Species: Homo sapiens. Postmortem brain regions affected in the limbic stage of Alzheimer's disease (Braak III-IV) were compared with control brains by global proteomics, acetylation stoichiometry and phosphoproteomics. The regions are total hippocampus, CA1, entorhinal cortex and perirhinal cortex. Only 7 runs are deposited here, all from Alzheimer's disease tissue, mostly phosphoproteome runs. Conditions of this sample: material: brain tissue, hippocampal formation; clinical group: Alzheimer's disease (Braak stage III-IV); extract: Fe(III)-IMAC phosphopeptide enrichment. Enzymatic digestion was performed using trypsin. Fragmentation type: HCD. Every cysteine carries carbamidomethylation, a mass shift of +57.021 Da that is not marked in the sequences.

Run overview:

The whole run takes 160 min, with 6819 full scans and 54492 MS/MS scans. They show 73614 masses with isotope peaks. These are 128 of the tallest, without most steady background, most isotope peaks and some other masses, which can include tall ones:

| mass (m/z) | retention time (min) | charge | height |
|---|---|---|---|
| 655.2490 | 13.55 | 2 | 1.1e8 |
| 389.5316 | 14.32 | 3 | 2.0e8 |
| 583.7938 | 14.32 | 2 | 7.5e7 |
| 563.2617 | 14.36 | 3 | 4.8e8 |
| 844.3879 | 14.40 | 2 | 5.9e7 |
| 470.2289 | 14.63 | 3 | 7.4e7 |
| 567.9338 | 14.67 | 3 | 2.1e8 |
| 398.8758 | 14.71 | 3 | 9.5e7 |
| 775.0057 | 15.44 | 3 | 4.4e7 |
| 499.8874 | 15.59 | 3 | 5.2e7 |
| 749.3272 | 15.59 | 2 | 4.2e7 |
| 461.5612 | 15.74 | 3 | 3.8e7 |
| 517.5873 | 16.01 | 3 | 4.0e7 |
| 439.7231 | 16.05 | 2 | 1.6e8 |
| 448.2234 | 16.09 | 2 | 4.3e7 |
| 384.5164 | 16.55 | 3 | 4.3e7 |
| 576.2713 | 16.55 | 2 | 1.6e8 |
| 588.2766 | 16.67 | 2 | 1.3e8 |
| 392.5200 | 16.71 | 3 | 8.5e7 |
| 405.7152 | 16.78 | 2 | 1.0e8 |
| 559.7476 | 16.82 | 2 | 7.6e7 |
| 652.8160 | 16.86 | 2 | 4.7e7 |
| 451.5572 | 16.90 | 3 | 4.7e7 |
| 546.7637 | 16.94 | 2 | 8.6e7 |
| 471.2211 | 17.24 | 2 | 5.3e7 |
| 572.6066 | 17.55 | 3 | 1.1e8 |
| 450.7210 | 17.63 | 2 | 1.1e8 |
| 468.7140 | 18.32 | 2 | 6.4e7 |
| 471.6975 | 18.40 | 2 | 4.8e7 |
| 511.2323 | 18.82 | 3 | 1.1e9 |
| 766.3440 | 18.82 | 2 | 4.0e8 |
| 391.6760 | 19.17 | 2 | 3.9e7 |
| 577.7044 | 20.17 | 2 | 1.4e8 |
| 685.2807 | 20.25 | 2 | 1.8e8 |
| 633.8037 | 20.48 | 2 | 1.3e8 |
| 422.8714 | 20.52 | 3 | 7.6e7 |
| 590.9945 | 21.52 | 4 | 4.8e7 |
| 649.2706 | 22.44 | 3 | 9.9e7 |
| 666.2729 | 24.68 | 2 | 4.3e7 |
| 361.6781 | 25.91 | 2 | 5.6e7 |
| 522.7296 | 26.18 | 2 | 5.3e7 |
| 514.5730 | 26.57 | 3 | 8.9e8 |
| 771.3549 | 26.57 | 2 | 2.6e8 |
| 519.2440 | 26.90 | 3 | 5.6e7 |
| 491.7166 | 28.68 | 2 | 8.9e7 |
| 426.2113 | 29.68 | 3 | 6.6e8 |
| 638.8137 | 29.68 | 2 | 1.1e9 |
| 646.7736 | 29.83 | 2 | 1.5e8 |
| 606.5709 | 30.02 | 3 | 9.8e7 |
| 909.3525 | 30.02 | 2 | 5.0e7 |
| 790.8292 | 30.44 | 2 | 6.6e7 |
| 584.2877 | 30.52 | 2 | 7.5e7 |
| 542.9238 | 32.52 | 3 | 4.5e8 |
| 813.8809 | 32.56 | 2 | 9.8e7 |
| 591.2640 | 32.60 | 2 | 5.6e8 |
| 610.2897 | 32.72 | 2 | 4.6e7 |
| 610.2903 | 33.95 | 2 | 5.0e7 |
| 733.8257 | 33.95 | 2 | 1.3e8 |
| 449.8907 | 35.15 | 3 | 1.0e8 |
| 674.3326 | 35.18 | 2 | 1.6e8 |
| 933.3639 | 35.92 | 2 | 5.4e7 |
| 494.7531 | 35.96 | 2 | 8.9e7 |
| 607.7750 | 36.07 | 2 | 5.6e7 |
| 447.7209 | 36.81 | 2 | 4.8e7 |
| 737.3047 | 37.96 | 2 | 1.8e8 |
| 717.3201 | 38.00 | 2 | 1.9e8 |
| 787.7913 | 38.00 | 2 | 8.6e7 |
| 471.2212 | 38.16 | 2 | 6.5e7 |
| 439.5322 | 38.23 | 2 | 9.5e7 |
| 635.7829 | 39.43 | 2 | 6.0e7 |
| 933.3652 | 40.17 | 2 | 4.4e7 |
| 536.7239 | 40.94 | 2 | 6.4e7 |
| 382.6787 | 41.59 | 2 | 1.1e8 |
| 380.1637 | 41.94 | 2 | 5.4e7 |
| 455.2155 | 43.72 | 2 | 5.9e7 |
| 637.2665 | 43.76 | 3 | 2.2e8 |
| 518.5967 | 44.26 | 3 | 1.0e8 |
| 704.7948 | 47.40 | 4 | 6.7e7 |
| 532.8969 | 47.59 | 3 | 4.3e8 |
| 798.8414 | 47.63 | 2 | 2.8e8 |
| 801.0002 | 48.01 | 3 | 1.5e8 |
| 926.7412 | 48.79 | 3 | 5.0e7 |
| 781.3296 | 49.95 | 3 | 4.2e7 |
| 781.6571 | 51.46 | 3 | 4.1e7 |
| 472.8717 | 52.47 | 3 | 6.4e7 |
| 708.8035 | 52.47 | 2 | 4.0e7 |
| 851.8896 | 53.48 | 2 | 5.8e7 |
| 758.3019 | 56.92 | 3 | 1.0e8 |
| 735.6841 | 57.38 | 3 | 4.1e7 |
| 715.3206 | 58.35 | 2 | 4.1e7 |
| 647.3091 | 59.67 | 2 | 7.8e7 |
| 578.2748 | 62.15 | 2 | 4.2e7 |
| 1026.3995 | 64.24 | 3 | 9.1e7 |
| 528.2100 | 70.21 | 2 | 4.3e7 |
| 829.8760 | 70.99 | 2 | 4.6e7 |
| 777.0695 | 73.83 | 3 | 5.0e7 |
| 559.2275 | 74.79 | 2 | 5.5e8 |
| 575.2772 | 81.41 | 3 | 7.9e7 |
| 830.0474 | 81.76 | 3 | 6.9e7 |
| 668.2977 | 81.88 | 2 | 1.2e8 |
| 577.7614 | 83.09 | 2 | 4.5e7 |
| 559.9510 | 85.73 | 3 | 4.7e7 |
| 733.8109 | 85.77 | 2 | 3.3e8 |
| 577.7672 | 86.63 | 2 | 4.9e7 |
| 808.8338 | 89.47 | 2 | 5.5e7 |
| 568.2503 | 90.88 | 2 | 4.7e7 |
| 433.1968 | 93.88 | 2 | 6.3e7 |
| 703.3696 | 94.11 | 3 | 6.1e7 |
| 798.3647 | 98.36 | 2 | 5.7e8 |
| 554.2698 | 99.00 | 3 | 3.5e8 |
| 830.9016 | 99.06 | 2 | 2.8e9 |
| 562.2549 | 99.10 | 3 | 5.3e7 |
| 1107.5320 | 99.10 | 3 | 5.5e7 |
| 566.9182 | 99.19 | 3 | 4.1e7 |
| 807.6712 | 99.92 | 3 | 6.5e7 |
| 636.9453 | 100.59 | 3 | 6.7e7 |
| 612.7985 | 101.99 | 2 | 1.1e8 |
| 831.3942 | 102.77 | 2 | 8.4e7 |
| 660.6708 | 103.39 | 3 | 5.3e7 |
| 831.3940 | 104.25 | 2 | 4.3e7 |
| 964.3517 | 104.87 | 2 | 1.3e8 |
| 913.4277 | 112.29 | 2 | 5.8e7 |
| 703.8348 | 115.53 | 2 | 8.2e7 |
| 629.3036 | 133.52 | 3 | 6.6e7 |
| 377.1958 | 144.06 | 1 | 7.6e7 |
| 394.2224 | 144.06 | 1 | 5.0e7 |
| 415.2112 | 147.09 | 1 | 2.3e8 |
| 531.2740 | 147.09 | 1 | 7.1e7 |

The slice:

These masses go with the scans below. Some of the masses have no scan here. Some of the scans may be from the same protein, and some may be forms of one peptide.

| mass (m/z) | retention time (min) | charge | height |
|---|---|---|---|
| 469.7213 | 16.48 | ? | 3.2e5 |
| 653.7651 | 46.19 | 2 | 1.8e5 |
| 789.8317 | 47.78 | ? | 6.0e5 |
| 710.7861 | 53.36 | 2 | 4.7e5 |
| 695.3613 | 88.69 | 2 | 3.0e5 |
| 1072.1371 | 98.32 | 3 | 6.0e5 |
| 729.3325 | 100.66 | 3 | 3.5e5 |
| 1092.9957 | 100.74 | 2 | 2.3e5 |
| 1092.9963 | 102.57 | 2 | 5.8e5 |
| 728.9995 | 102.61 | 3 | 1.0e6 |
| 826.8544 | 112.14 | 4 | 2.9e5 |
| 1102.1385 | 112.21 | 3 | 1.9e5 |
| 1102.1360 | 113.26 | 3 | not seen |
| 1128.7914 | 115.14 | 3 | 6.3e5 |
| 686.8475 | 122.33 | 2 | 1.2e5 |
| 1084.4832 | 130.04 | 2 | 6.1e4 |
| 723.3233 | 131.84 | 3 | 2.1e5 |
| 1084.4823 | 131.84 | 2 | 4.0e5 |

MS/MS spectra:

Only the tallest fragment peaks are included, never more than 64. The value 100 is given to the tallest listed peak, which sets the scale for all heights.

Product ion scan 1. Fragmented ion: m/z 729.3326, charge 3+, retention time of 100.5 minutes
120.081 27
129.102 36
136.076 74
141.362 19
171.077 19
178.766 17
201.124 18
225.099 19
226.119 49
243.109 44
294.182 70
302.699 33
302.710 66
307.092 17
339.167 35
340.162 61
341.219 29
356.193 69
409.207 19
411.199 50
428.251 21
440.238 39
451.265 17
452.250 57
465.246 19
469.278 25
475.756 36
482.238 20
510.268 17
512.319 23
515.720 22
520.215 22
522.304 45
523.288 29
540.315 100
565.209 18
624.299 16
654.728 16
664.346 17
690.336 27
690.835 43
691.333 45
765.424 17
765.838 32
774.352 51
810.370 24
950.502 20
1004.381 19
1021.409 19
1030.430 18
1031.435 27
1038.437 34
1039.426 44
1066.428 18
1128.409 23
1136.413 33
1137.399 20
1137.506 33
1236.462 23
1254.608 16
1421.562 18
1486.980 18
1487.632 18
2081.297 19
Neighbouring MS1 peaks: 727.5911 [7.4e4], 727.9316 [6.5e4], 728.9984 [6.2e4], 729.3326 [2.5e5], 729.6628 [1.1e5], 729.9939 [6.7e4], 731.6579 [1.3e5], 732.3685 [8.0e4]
Peptide candidates:
#1 QNLLAPQNAVSS[Phospho]EETNDFK at M+1 (0.50)
#2 QNLLAPQNAVS[Phospho]SEETNDFK at M+1 (0.45)
From: Osteopontin (SPP1, P10451)
Assigned peaks (first sequence):
F immonium: 120.08
y1-H2O+: 129.10
b2-H2O+: 225.10
b2+: 243.11
y2+: 294.18
b3-NH3+: 339.17
internal PQN: 340.16
internal NLL: 341.22
b3+: 356.19
y3+: 409.21
internal APQN: 411.20
b4-H2O+: 451.27
b4-NH3+: 452.25
b4+: 469.28
internal PQNAV: 510.27
a5+: 512.32
b5-H2O+: 522.30
b5-NH3+: 523.29
b5+: 540.32
y5+: 624.30
b7+: 765.42
y14-H3PO4++: 774.35
b9+: 950.50
y9-H3PO4+: 1038.44
y9+: 1136.41
y10-H3PO4+: 1137.51

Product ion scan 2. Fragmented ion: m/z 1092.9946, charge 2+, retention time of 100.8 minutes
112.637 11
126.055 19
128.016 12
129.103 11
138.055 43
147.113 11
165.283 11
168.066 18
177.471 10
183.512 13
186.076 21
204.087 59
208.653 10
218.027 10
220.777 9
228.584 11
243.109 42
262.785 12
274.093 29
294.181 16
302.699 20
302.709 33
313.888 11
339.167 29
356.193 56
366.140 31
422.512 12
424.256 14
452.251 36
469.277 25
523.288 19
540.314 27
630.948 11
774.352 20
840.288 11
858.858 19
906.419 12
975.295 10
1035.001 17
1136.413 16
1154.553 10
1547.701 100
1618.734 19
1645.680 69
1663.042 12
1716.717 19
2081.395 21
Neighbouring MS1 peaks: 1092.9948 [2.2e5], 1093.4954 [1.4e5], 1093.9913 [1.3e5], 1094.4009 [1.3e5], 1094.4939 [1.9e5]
Peptide candidates:
#1 QNLLAPQNAVSSEET[Phospho]NDFK (0.40)
#2 QNLLAPQNAVS[Phospho]SEETNDFK (0.25)
#3 QNLLAPQNAVSS[Phospho]EETNDFK (0.20)
From: Osteopontin (SPP1, P10451)
Assigned peaks (first sequence):
y1-H2O+: 129.10
y1+: 147.11
b2+: 243.11
y2+: 294.18
b3-NH3+: 339.17
b3+: 356.19
b4-NH3+: 452.25
b4+: 469.28
b5-NH3+: 523.29
b5+: 540.31
y14-H3PO4++: 774.35
y15++: 858.86
y9+: 1136.41
y14-H3PO4+: 1547.70
y15-H3PO4+: 1618.73
y14+: 1645.68
y15+: 1716.72

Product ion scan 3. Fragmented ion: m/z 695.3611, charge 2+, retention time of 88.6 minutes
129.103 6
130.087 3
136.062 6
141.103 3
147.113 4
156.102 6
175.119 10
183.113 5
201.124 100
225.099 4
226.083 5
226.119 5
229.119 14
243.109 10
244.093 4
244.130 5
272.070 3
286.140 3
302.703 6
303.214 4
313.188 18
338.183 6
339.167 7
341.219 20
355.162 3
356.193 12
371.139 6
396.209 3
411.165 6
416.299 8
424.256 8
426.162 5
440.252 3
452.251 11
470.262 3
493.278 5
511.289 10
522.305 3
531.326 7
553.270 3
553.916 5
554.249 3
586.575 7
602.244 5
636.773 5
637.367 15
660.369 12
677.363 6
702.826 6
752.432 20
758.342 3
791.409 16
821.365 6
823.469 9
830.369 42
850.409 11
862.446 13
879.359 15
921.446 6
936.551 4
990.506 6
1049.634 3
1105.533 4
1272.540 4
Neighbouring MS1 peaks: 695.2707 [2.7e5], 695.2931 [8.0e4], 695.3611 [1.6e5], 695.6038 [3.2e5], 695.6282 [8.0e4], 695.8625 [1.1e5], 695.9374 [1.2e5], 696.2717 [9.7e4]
Peptide candidates:
#1 QNLLAPQTLPS[Phospho]K (0.98)
From: a variant or close relative of Osteopontin (SPP1, P10451)
Assigned peaks:
y1-H2O+: 129.10
y1-NH3+: 130.09
y1+: 147.11
b2-H2O+: 225.10
b2-NH3+: 226.08
b2+: 243.11
y3-H3PO4+: 313.19
b3-H2O+: 338.18
b3-NH3+: 339.17
internal NLL: 341.22
b3+: 356.19
y3+: 411.17
internal PQTL: 440.25
b4-NH3+: 452.25
b5-H2O+: 522.31
b6+: 637.37
y7-H3PO4+: 752.43
y8-H3PO4+: 823.47
y7+: 850.41
y8+: 921.45
y9-H3PO4+: 936.55
y10-H3PO4+: 1049.63

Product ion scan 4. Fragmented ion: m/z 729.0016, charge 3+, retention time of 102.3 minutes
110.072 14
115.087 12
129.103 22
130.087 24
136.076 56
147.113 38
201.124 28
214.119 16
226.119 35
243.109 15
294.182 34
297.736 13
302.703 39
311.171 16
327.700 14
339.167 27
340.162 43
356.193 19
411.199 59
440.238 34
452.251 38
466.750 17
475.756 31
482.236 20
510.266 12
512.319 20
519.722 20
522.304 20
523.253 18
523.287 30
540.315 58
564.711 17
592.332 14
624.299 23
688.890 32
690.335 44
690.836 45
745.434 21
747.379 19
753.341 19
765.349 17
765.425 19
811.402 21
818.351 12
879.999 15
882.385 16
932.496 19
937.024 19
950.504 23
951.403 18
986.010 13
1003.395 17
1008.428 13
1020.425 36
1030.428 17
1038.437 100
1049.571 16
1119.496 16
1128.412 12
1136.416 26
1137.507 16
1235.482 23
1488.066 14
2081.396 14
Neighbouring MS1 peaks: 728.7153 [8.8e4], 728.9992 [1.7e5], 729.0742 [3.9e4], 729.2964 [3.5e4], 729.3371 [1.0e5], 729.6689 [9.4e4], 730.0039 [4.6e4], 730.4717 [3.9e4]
Peptide candidates:
#1 QNLLAPQNAVSS[Phospho]EETNDFK (0.95)
From: Osteopontin (SPP1, P10451)
Assigned peaks:
y1-H2O+: 129.10
y1-NH3+: 130.09
y1+: 147.11
internal PQ: 226.12
b2+: 243.11
y2+: 294.18
b3-NH3+: 339.17
internal PQN: 340.16
b3+: 356.19
internal APQN: 411.20
b4-NH3+: 452.25
internal PQNAV: 510.27
a5+: 512.32
y9-H3PO4++: 519.72
b5-H2O+: 522.30
y4+: 523.25
b5-NH3+: 523.29
b5+: 540.32
y5+: 624.30
y6+: 753.34
b7+: 765.43
y7+: 882.39
b9-H2O+: 932.50
b9+: 950.50
y8-H3PO4+: 951.40
y9-H3PO4+: 1038.44
b10+: 1049.57
y9+: 1136.42
y10-H3PO4+: 1137.51
y10+: 1235.48

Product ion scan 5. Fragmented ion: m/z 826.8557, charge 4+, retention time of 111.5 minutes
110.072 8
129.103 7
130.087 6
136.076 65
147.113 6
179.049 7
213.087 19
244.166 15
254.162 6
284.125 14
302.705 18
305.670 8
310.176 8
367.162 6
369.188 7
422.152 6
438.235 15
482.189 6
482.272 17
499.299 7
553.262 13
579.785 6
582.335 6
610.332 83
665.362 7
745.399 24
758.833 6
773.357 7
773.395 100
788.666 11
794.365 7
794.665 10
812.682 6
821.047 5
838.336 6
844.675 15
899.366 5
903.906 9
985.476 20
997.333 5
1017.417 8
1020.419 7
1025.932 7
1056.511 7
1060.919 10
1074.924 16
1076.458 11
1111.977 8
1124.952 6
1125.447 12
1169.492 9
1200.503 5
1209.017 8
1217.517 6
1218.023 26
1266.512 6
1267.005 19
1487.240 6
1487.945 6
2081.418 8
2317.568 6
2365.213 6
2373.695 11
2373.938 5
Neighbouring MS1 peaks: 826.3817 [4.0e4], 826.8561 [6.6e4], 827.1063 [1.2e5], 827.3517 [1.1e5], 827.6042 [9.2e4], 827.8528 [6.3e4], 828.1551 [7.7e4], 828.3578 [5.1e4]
Peptide candidates:
#1 RPDIQYPDATDEDITSHMES[Phospho]EELNGAYK (0.50)
#2 RPDIQYPDATDEDITS[Phospho]HMESEELNGAYK (0.30)
#3 RPDIQYPDATDEDIT[Phospho]SHMESEELNGAYK (0.15)
From: Osteopontin (SPP1, P10451)
Assigned peaks (first sequence):
H immonium: 110.07
y1-H2O+: 129.10
y1-NH3+: 130.09
Y immonium: 136.08
y1+: 147.11
internal PD: 213.09
b2+: 254.16
internal PDA: 284.13
b5++: 305.67
y2+: 310.18
b3+: 369.19
y4+: 438.24
b4+: 482.27
a5+: 582.34
b5+: 610.33
y6+: 665.36
a6+: 745.40
b13++: 758.83
b6+: 773.40
b20+++: 794.67
y14++: 838.34
y22+++: 844.68
b8+: 985.48
b9+: 1056.51
y19++: 1124.95
y19++ isotope: 1125.45
y22-H3PO4++: 1217.52
y22++: 1266.51

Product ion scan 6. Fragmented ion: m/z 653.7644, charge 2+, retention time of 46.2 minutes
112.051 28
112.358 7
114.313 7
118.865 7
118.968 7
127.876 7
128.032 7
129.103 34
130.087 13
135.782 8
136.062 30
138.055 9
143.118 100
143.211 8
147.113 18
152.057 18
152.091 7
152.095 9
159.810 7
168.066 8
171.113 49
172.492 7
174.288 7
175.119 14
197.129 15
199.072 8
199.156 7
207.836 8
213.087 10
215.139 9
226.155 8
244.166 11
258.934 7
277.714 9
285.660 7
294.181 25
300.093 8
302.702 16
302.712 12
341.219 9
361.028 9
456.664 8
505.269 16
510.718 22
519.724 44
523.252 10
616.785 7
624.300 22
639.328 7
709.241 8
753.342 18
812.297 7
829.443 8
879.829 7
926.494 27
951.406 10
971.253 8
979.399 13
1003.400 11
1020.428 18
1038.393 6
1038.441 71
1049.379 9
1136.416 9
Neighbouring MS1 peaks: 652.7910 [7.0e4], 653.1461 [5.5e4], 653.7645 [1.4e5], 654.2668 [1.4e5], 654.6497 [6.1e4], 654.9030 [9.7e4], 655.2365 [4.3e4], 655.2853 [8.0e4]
Compared with scan 4, this peptide measures about 878.47 Da lighter. Recurring here: scan 4's y1+, y2+, y4+, y5+, y6+ and y9+.
Peptide candidates:
#1 AVSS[Phospho]EETNDFK (0.98)
From: Osteopontin (SPP1, P10451)
Assigned peaks:
y1-H2O+: 129.10
y1-NH3+: 130.09
a2+: 143.12
y1+: 147.11
b2+: 171.11
y2+: 294.18
y9-H3PO4++: 519.72
y4+: 523.25
y5+: 624.30
y6+: 753.34
y8-H3PO4+: 951.41
y9-H3PO4+: 1038.44
y8+: 1049.38
y9+: 1136.42

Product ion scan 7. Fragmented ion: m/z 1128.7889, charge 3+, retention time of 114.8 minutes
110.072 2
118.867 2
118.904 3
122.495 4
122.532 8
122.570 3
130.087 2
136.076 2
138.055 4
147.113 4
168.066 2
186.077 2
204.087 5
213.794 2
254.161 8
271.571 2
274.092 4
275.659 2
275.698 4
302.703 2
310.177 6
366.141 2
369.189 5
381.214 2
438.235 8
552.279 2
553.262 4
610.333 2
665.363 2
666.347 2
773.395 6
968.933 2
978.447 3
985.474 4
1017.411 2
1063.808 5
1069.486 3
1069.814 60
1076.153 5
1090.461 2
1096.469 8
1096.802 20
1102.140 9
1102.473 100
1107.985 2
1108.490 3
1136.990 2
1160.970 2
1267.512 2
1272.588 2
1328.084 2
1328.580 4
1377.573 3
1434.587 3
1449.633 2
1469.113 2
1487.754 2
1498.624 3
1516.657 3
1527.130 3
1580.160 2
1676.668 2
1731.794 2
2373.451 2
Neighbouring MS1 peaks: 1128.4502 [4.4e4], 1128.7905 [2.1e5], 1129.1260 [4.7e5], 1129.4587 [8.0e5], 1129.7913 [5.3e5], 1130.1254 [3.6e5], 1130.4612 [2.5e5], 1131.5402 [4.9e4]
Peptide candidates:
#1 RPDIQYPDATDEDITS[Phospho]HMES[Phospho]EELNGAYK (0.55)
#2 RPDIQYPDATDEDIT[Phospho]SHMES[Phospho]EELNGAYK (0.30)
From: Osteopontin (SPP1, P10451)
Assigned peaks (first sequence):
H immonium: 110.07
y1-NH3+: 130.09
Y immonium: 136.08
y1+: 147.11
b2+: 254.16
y2+: 310.18
b3+: 369.19
y3+: 381.21
y4+: 438.24
y5+: 552.28
b5+: 610.33
y6+: 665.36
b6+: 773.40
b17-H3PO4++: 968.93
b8+: 985.47
b11+: 1272.59
b13+: 1516.66

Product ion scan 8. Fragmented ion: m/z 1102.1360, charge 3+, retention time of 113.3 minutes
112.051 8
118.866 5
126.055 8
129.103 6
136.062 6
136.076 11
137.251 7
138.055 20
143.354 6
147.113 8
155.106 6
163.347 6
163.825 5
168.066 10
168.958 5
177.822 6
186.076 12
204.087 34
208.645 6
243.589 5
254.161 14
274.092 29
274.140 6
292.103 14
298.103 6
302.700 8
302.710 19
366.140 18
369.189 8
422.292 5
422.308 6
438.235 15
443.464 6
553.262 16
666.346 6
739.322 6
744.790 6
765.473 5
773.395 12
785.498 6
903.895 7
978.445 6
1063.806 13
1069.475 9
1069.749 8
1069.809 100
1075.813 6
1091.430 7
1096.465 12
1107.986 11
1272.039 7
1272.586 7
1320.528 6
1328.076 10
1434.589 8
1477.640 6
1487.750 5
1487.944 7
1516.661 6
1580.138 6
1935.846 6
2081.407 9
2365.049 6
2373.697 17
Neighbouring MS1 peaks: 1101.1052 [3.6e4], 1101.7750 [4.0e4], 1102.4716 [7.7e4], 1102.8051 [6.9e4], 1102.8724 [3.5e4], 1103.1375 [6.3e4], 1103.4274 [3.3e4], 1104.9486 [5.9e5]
Peptide candidates:
#1 RPDIQYPDATDEDITSHMES[Phospho]EELNGAYK (0.80)
#2 RPDIQYPDATDEDITS[Phospho]HMESEELNGAYK (0.05)
From: Osteopontin (SPP1, P10451)
Assigned peaks (first sequence):
y1-H2O+: 129.10
Y immonium: 136.08
y1+: 147.11
b2+: 254.16
b3+: 369.19
y4+: 438.24
b6+: 773.40
p-H3PO4+++: 1069.48
p-NH3+++: 1096.47
b19++: 1107.99
b11+: 1272.59
b22++: 1320.53
b23-H3PO4++: 1328.08
b13+: 1516.66

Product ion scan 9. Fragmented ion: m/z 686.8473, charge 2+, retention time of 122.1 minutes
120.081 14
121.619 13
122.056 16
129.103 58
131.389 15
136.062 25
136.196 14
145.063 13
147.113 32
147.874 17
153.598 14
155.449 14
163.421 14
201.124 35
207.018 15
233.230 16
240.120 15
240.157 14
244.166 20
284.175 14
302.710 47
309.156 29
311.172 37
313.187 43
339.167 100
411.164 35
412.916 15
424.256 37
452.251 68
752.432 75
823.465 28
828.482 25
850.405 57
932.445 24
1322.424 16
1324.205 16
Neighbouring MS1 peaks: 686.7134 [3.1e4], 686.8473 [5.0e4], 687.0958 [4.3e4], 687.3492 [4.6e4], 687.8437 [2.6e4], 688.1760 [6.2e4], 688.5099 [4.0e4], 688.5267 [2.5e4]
Relative to scan 3, the neutral mass is about 17.03 Da lighter. The peaks in common include that scan's y1+, y3+ and y7+. Shifted by that mass: that scan's b3+ to 339.17.
Peptide candidates:
#1 [Gln->pyro-Glu]-QNLLAPQTLPS[Phospho]K (0.90)
From: a variant or close relative of Osteopontin (SPP1, P10451)
Assigned peaks:
y1-H2O+: 129.10
y1+: 147.11
a3+: 311.17
y3-H3PO4+: 313.19
b3+: 339.17
y3+: 411.16
a4+: 424.26
b4+: 452.25
y7-H3PO4+: 752.43
y8-H3PO4+: 823.47
y7+: 850.41

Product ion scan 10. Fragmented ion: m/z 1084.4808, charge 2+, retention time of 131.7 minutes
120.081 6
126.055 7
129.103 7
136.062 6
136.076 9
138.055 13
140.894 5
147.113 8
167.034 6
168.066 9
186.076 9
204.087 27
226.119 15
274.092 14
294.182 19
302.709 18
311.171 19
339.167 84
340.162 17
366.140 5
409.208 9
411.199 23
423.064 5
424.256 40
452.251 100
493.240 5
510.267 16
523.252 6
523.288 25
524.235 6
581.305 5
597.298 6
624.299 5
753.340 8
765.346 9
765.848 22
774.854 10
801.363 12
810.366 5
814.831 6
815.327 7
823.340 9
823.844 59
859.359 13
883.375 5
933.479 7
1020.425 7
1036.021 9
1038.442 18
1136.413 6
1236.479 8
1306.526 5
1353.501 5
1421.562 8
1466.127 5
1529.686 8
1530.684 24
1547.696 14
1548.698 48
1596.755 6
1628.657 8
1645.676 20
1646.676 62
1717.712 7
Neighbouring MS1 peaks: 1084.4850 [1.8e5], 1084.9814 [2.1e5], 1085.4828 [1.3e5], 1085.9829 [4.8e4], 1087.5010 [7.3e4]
Relative to scan 4, the neutral mass is about 17.04 Da lighter. Shared peaks include scan 4's y1+, y2+, y4+, y5+, y6+ and y9+. Shifted by that mass: scan 4's b3+ to 339.17, b5+ to 523.29, b9+ to 933.48.
Peptide candidates:
#1 [Gln->pyro-Glu]-QNLLAPQNAVS[Phospho]SEETNDFK (0.65)
#2 [Gln->pyro-Glu]-QNLLAPQNAVSS[Phospho]EETNDFK (0.35)
From: Osteopontin (SPP1, P10451)
Assigned peaks (first sequence):
F immonium: 120.08
y1-H2O+: 129.10
y1+: 147.11
y2+: 294.18
a3+: 311.17
b3+: 339.17
internal PQN: 340.16
y3+: 409.21
internal APQN: 411.20
a4+: 424.26
b4+: 452.25
internal PQNAV: 510.27
y4+: 523.25
b5+: 523.29
y5+: 624.30
y6+: 753.34
y14-NH3++: 814.83
y14-NH3++ isotope: 815.33
y14++: 823.34
b9+: 933.48
y9-H3PO4+: 1038.44
y9+: 1136.41
y11+: 1306.53
y14-H3PO4+: 1547.70
y14+: 1645.68

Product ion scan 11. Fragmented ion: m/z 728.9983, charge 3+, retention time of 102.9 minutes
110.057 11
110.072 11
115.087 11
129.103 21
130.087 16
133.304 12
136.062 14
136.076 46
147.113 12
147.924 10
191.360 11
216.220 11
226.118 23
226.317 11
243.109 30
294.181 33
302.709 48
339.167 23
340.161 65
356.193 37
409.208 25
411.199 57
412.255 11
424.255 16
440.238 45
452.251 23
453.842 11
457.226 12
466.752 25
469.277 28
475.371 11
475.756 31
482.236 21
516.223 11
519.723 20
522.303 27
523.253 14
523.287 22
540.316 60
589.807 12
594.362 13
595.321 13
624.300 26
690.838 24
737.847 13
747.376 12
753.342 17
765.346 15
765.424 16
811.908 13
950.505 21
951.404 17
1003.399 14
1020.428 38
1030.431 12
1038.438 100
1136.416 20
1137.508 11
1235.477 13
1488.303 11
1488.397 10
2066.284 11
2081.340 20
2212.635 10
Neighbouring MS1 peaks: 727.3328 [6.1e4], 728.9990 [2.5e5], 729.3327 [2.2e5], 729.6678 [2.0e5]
Same precursor as scan 4. Shared peaks include scan 4's b9+, y1+, y2+, y4+, y5+, y6+, y9+ and y10+.
Peptide candidates:
#1 QNLLAPQNAVSS[Phospho]EETNDFK (0.95)
From: Osteopontin (SPP1, P10451)
Assigned peaks:
y1-H2O+: 129.10
y1-NH3+: 130.09
y1+: 147.11
internal PQ: 226.12
b2+: 243.11
y2+: 294.18
b3-NH3+: 339.17
internal PQN: 340.16
b3+: 356.19
y3+: 409.21
internal APQN: 411.20
internal NLLA: 412.26
b4-NH3+: 452.25
b4+: 469.28
y9-H3PO4++: 519.72
b5-H2O+: 522.30
y4+: 523.25
b5-NH3+: 523.29
b5+: 540.32
y5+: 624.30
y6+: 753.34
b7+: 765.42
b9+: 950.51
y8-H3PO4+: 951.40
y9-H3PO4+: 1038.44
y9+: 1136.42
y10-H3PO4+: 1137.51
y10+: 1235.48

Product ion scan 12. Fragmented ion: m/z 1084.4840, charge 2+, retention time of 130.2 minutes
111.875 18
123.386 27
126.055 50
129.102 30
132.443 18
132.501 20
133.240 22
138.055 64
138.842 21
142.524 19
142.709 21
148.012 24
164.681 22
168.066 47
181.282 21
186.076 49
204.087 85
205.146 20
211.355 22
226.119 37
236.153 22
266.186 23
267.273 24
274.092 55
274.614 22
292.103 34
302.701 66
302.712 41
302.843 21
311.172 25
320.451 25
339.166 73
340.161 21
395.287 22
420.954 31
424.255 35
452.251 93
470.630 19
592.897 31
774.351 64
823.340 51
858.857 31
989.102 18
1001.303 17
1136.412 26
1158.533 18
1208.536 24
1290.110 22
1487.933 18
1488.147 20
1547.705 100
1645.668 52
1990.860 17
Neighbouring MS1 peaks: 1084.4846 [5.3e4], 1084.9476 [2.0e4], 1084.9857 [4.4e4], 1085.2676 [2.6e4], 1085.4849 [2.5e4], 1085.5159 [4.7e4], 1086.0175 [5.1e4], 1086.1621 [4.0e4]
Peptide candidates:
#1 [Gln->pyro-Glu]-QNLLAPQNAVSSEET[Phospho]NDFK (0.40)
#2 [Gln->pyro-Glu]-QNLLAPQNAVS[Phospho]SEETNDFK (0.30)
#3 [Gln->pyro-Glu]-QNLLAPQNAVSS[Phospho]EETNDFK (0.20)
From: Osteopontin (SPP1, P10451)
Assigned peaks (first sequence):
y1-H2O+: 129.10
a3+: 311.17
b3+: 339.17
internal PQN: 340.16
a4+: 424.26
b4+: 452.25
y14-H3PO4++: 774.35
y14++: 823.34
y15++: 858.86
y9+: 1136.41
y11-H3PO4+: 1208.54
y14+: 1645.67

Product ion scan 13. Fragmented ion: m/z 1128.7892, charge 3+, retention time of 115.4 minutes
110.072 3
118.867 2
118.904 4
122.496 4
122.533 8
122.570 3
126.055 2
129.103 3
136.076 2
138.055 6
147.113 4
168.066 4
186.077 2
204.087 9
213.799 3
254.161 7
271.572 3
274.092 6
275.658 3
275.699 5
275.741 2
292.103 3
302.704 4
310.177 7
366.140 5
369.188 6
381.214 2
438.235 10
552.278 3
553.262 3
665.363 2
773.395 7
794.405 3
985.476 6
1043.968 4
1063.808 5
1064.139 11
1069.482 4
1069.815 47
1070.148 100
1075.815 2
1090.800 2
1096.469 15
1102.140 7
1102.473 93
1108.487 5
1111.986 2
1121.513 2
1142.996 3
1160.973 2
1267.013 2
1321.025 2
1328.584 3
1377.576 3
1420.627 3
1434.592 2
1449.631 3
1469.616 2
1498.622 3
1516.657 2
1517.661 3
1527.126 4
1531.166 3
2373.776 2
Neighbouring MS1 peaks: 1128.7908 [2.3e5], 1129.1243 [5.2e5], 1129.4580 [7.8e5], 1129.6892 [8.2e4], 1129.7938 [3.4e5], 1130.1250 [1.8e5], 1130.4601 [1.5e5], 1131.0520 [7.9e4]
Peptide candidates:
#1 RPDIQYPDATDEDITS[Phospho]HMES[Phospho]EELNGAYK (0.50)
#2 RPDIQYPDATDEDIT[Phospho]SHMES[Phospho]EELNGAYK (0.20)
#3 RPDIQYPDATDEDIT[Phospho]S[Phospho]HMESEELNGAYK (0.05)
#4 RPDIQYPDAT[Phospho]DEDITSHMES[Phospho]EELNGAYK (0.05)
From: Osteopontin (SPP1, P10451)
Assigned peaks (first sequence):
H immonium: 110.07
y1-H2O+: 129.10
Y immonium: 136.08
y1+: 147.11
b2+: 254.16
y2+: 310.18
b3+: 369.19
y3+: 381.21
y4+: 438.24
y5+: 552.28
y6+: 665.36
b6+: 773.40
y7+: 794.41
b8+: 985.48
y10-H3PO4+: 1121.51
b13+: 1516.66
b13+ isotope: 1517.66

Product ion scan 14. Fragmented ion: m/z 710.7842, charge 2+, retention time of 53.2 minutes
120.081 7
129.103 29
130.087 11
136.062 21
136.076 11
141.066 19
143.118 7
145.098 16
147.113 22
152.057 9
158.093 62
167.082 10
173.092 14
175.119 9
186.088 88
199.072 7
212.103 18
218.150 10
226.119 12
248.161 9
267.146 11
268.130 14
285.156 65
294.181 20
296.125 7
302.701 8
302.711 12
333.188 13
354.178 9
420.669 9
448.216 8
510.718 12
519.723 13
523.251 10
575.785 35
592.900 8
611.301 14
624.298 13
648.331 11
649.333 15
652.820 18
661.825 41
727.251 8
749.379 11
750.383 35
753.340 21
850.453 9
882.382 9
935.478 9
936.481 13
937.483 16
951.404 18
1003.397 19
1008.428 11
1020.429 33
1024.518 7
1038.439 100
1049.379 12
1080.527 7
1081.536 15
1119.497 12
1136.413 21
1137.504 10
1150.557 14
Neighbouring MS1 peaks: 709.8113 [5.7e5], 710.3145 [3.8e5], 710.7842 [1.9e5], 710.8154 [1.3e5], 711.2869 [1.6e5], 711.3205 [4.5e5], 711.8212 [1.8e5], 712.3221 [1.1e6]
Against scan 6, the neutral mass is about 114.04 Da heavier. The peaks in common include that scan's y1+, y2+, y4+, y5+, y6+, y8+ and y9+. Shifted by that mass: that scan's b2+ to 285.16 (b3+ here).
Peptide candidates:
#1 NAVSS[Phospho]EETNDFK (0.98)
From: Osteopontin (SPP1, P10451)
Assigned peaks:
F immonium: 120.08
y1-H2O+: 129.10
y1-NH3+: 130.09
y1+: 147.11
a2+: 158.09
b2+: 186.09
b3-H2O+: 267.15
b3-NH3+: 268.13
b3+: 285.16
y2+: 294.18
b4-H2O+: 354.18
y9-H3PO4++: 519.72
y4+: 523.25
y5+: 624.30
y6+: 753.34
y7+: 882.38
y8-H3PO4+: 951.40
y9-H3PO4+: 1038.44
y8+: 1049.38
y9+: 1136.41
y10-H3PO4+: 1137.50

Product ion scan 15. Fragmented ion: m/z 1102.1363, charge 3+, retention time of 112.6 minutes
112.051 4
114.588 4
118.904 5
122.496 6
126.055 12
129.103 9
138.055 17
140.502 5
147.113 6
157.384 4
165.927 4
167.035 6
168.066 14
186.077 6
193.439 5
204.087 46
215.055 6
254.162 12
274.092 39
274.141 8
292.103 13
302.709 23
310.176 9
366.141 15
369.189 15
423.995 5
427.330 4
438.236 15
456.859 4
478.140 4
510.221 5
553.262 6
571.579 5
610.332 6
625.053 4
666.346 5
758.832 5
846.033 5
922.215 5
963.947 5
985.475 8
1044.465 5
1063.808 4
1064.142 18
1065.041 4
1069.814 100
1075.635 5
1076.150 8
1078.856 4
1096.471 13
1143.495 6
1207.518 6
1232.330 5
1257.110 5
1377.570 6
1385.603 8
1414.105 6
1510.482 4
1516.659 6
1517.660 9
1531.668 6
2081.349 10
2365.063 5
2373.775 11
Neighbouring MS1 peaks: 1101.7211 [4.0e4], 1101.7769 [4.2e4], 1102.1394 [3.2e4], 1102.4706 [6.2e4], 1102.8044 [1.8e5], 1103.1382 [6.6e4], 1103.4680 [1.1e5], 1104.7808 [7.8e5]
Peptide candidates:
#1 RPDIQYPDATDEDITSHMES[Phospho]EELNGAYK (0.50)
#2 RPDIQYPDATDEDITS[Phospho]HMESEELNGAYK (0.30)
#3 RPDIQYPDATDEDIT[Phospho]SHMESEELNGAYK (0.10)
From: Osteopontin (SPP1, P10451)
Assigned peaks (first sequence):
y1-H2O+: 129.10
y1+: 147.11
b2+: 254.16
y2+: 310.18
b3+: 369.19
y4+: 438.24
b5+: 610.33
b13++: 758.83
b8+: 985.48
p-NH3+++: 1096.47
b13+: 1516.66
b13+ isotope: 1517.66

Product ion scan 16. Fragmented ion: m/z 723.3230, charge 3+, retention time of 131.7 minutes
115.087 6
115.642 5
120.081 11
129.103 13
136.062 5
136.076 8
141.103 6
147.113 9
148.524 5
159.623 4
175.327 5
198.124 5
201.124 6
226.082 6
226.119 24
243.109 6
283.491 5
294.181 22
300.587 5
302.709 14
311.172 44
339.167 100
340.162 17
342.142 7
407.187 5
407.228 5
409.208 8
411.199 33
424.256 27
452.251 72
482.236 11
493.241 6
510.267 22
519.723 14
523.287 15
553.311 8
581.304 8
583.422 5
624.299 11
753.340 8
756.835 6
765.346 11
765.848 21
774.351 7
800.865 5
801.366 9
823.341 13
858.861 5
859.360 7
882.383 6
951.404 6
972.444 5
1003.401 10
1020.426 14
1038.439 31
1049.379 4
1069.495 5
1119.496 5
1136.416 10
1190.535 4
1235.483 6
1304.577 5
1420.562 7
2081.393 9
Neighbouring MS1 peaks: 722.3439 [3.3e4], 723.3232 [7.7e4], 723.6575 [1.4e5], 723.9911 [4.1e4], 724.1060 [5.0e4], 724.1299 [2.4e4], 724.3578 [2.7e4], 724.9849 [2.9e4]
Compared with scan 11, this peptide measures about 17.03 Da lighter. The peaks in common include that scan's y1+, y2+, y3+, y5+, y6+, y9+ and y10+. Shifted by that mass: that scan's b2+ to 226.08, b3+ to 339.17, b4+ to 452.25, b5+ to 523.29.
Peptide candidates:
#1 [Gln->pyro-Glu]-QNLLAPQNAVSS[Phospho]EETNDFK (0.98)
From: Osteopontin (SPP1, P10451)
Assigned peaks:
F immonium: 120.08
y1-H2O+: 129.10
y1+: 147.11
internal PQ-CO: 198.12
b2+: 226.08
internal PQ: 226.12
internal QN: 243.11
y2+: 294.18
a3+: 311.17
b3+: 339.17
internal PQN: 340.16
y3+: 409.21
internal APQN: 411.20
a4+: 424.26
b4+: 452.25
internal PQNAV: 510.27
y9-H3PO4++: 519.72
b5+: 523.29
y5+: 624.30
y6+: 753.34
y14-H3PO4++: 774.35
y14++: 823.34
y15++: 858.86
y15++ isotope: 859.36
y7+: 882.38
y8-H3PO4+: 951.40
y9-H3PO4+: 1038.44
y8+: 1049.38
y9+: 1136.42
y10+: 1235.48
y12+: 1420.56

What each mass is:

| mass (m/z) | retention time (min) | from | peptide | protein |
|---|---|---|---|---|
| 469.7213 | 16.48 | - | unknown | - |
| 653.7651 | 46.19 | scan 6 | AVSS[Phospho]EETNDFK | SPP1 |
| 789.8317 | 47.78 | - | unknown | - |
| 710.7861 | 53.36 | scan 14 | NAVSS[Phospho]EETNDFK | SPP1 |
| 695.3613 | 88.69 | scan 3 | QNLLAPQTLPS[Phospho]K | a variant or close relative of SPP1 |
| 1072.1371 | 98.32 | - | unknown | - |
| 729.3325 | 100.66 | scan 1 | QNLLAPQNAVSS[Phospho]EETNDFK at M+1 (site uncertain) | SPP1 |
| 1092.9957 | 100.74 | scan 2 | QNLLAPQNAVSSEET[Phospho]NDFK (site uncertain) | SPP1 |
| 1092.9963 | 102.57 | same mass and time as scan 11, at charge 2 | QNLLAPQNAVSS[Phospho]EETNDFK | SPP1 |
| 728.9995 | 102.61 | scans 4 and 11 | QNLLAPQNAVSS[Phospho]EETNDFK | SPP1 |
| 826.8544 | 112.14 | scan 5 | RPDIQYPDATDEDITSHMES[Phospho]EELNGAYK (site uncertain) | SPP1 |
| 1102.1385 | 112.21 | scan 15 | RPDIQYPDATDEDITSHMES[Phospho]EELNGAYK (site uncertain) | SPP1 |
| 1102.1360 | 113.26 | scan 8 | RPDIQYPDATDEDITSHMES[Phospho]EELNGAYK (site uncertain) | SPP1 |
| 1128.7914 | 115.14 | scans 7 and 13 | RPDIQYPDATDEDITS[Phospho]HMES[Phospho]EELNGAYK (site uncertain) | SPP1 |
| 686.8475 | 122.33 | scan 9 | [Gln->pyro-Glu]-QNLLAPQTLPS[Phospho]K | a variant or close relative of SPP1 |
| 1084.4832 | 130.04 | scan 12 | [Gln->pyro-Glu]-QNLLAPQNAVSSEET[Phospho]NDFK (site uncertain) | SPP1 |
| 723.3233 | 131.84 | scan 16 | [Gln->pyro-Glu]-QNLLAPQNAVSS[Phospho]EETNDFK | SPP1 |
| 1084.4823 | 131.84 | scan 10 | [Gln->pyro-Glu]-QNLLAPQNAVS[Phospho]SEETNDFK (site uncertain) | SPP1 |

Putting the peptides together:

- Scans 1, 2, 3, 4, 5, 6, 7, 8, 9, 10, 11, 12, 13, 14, 15 and 16: 5 peptides of Osteopontin (SPP1, P10451) or of its close relatives.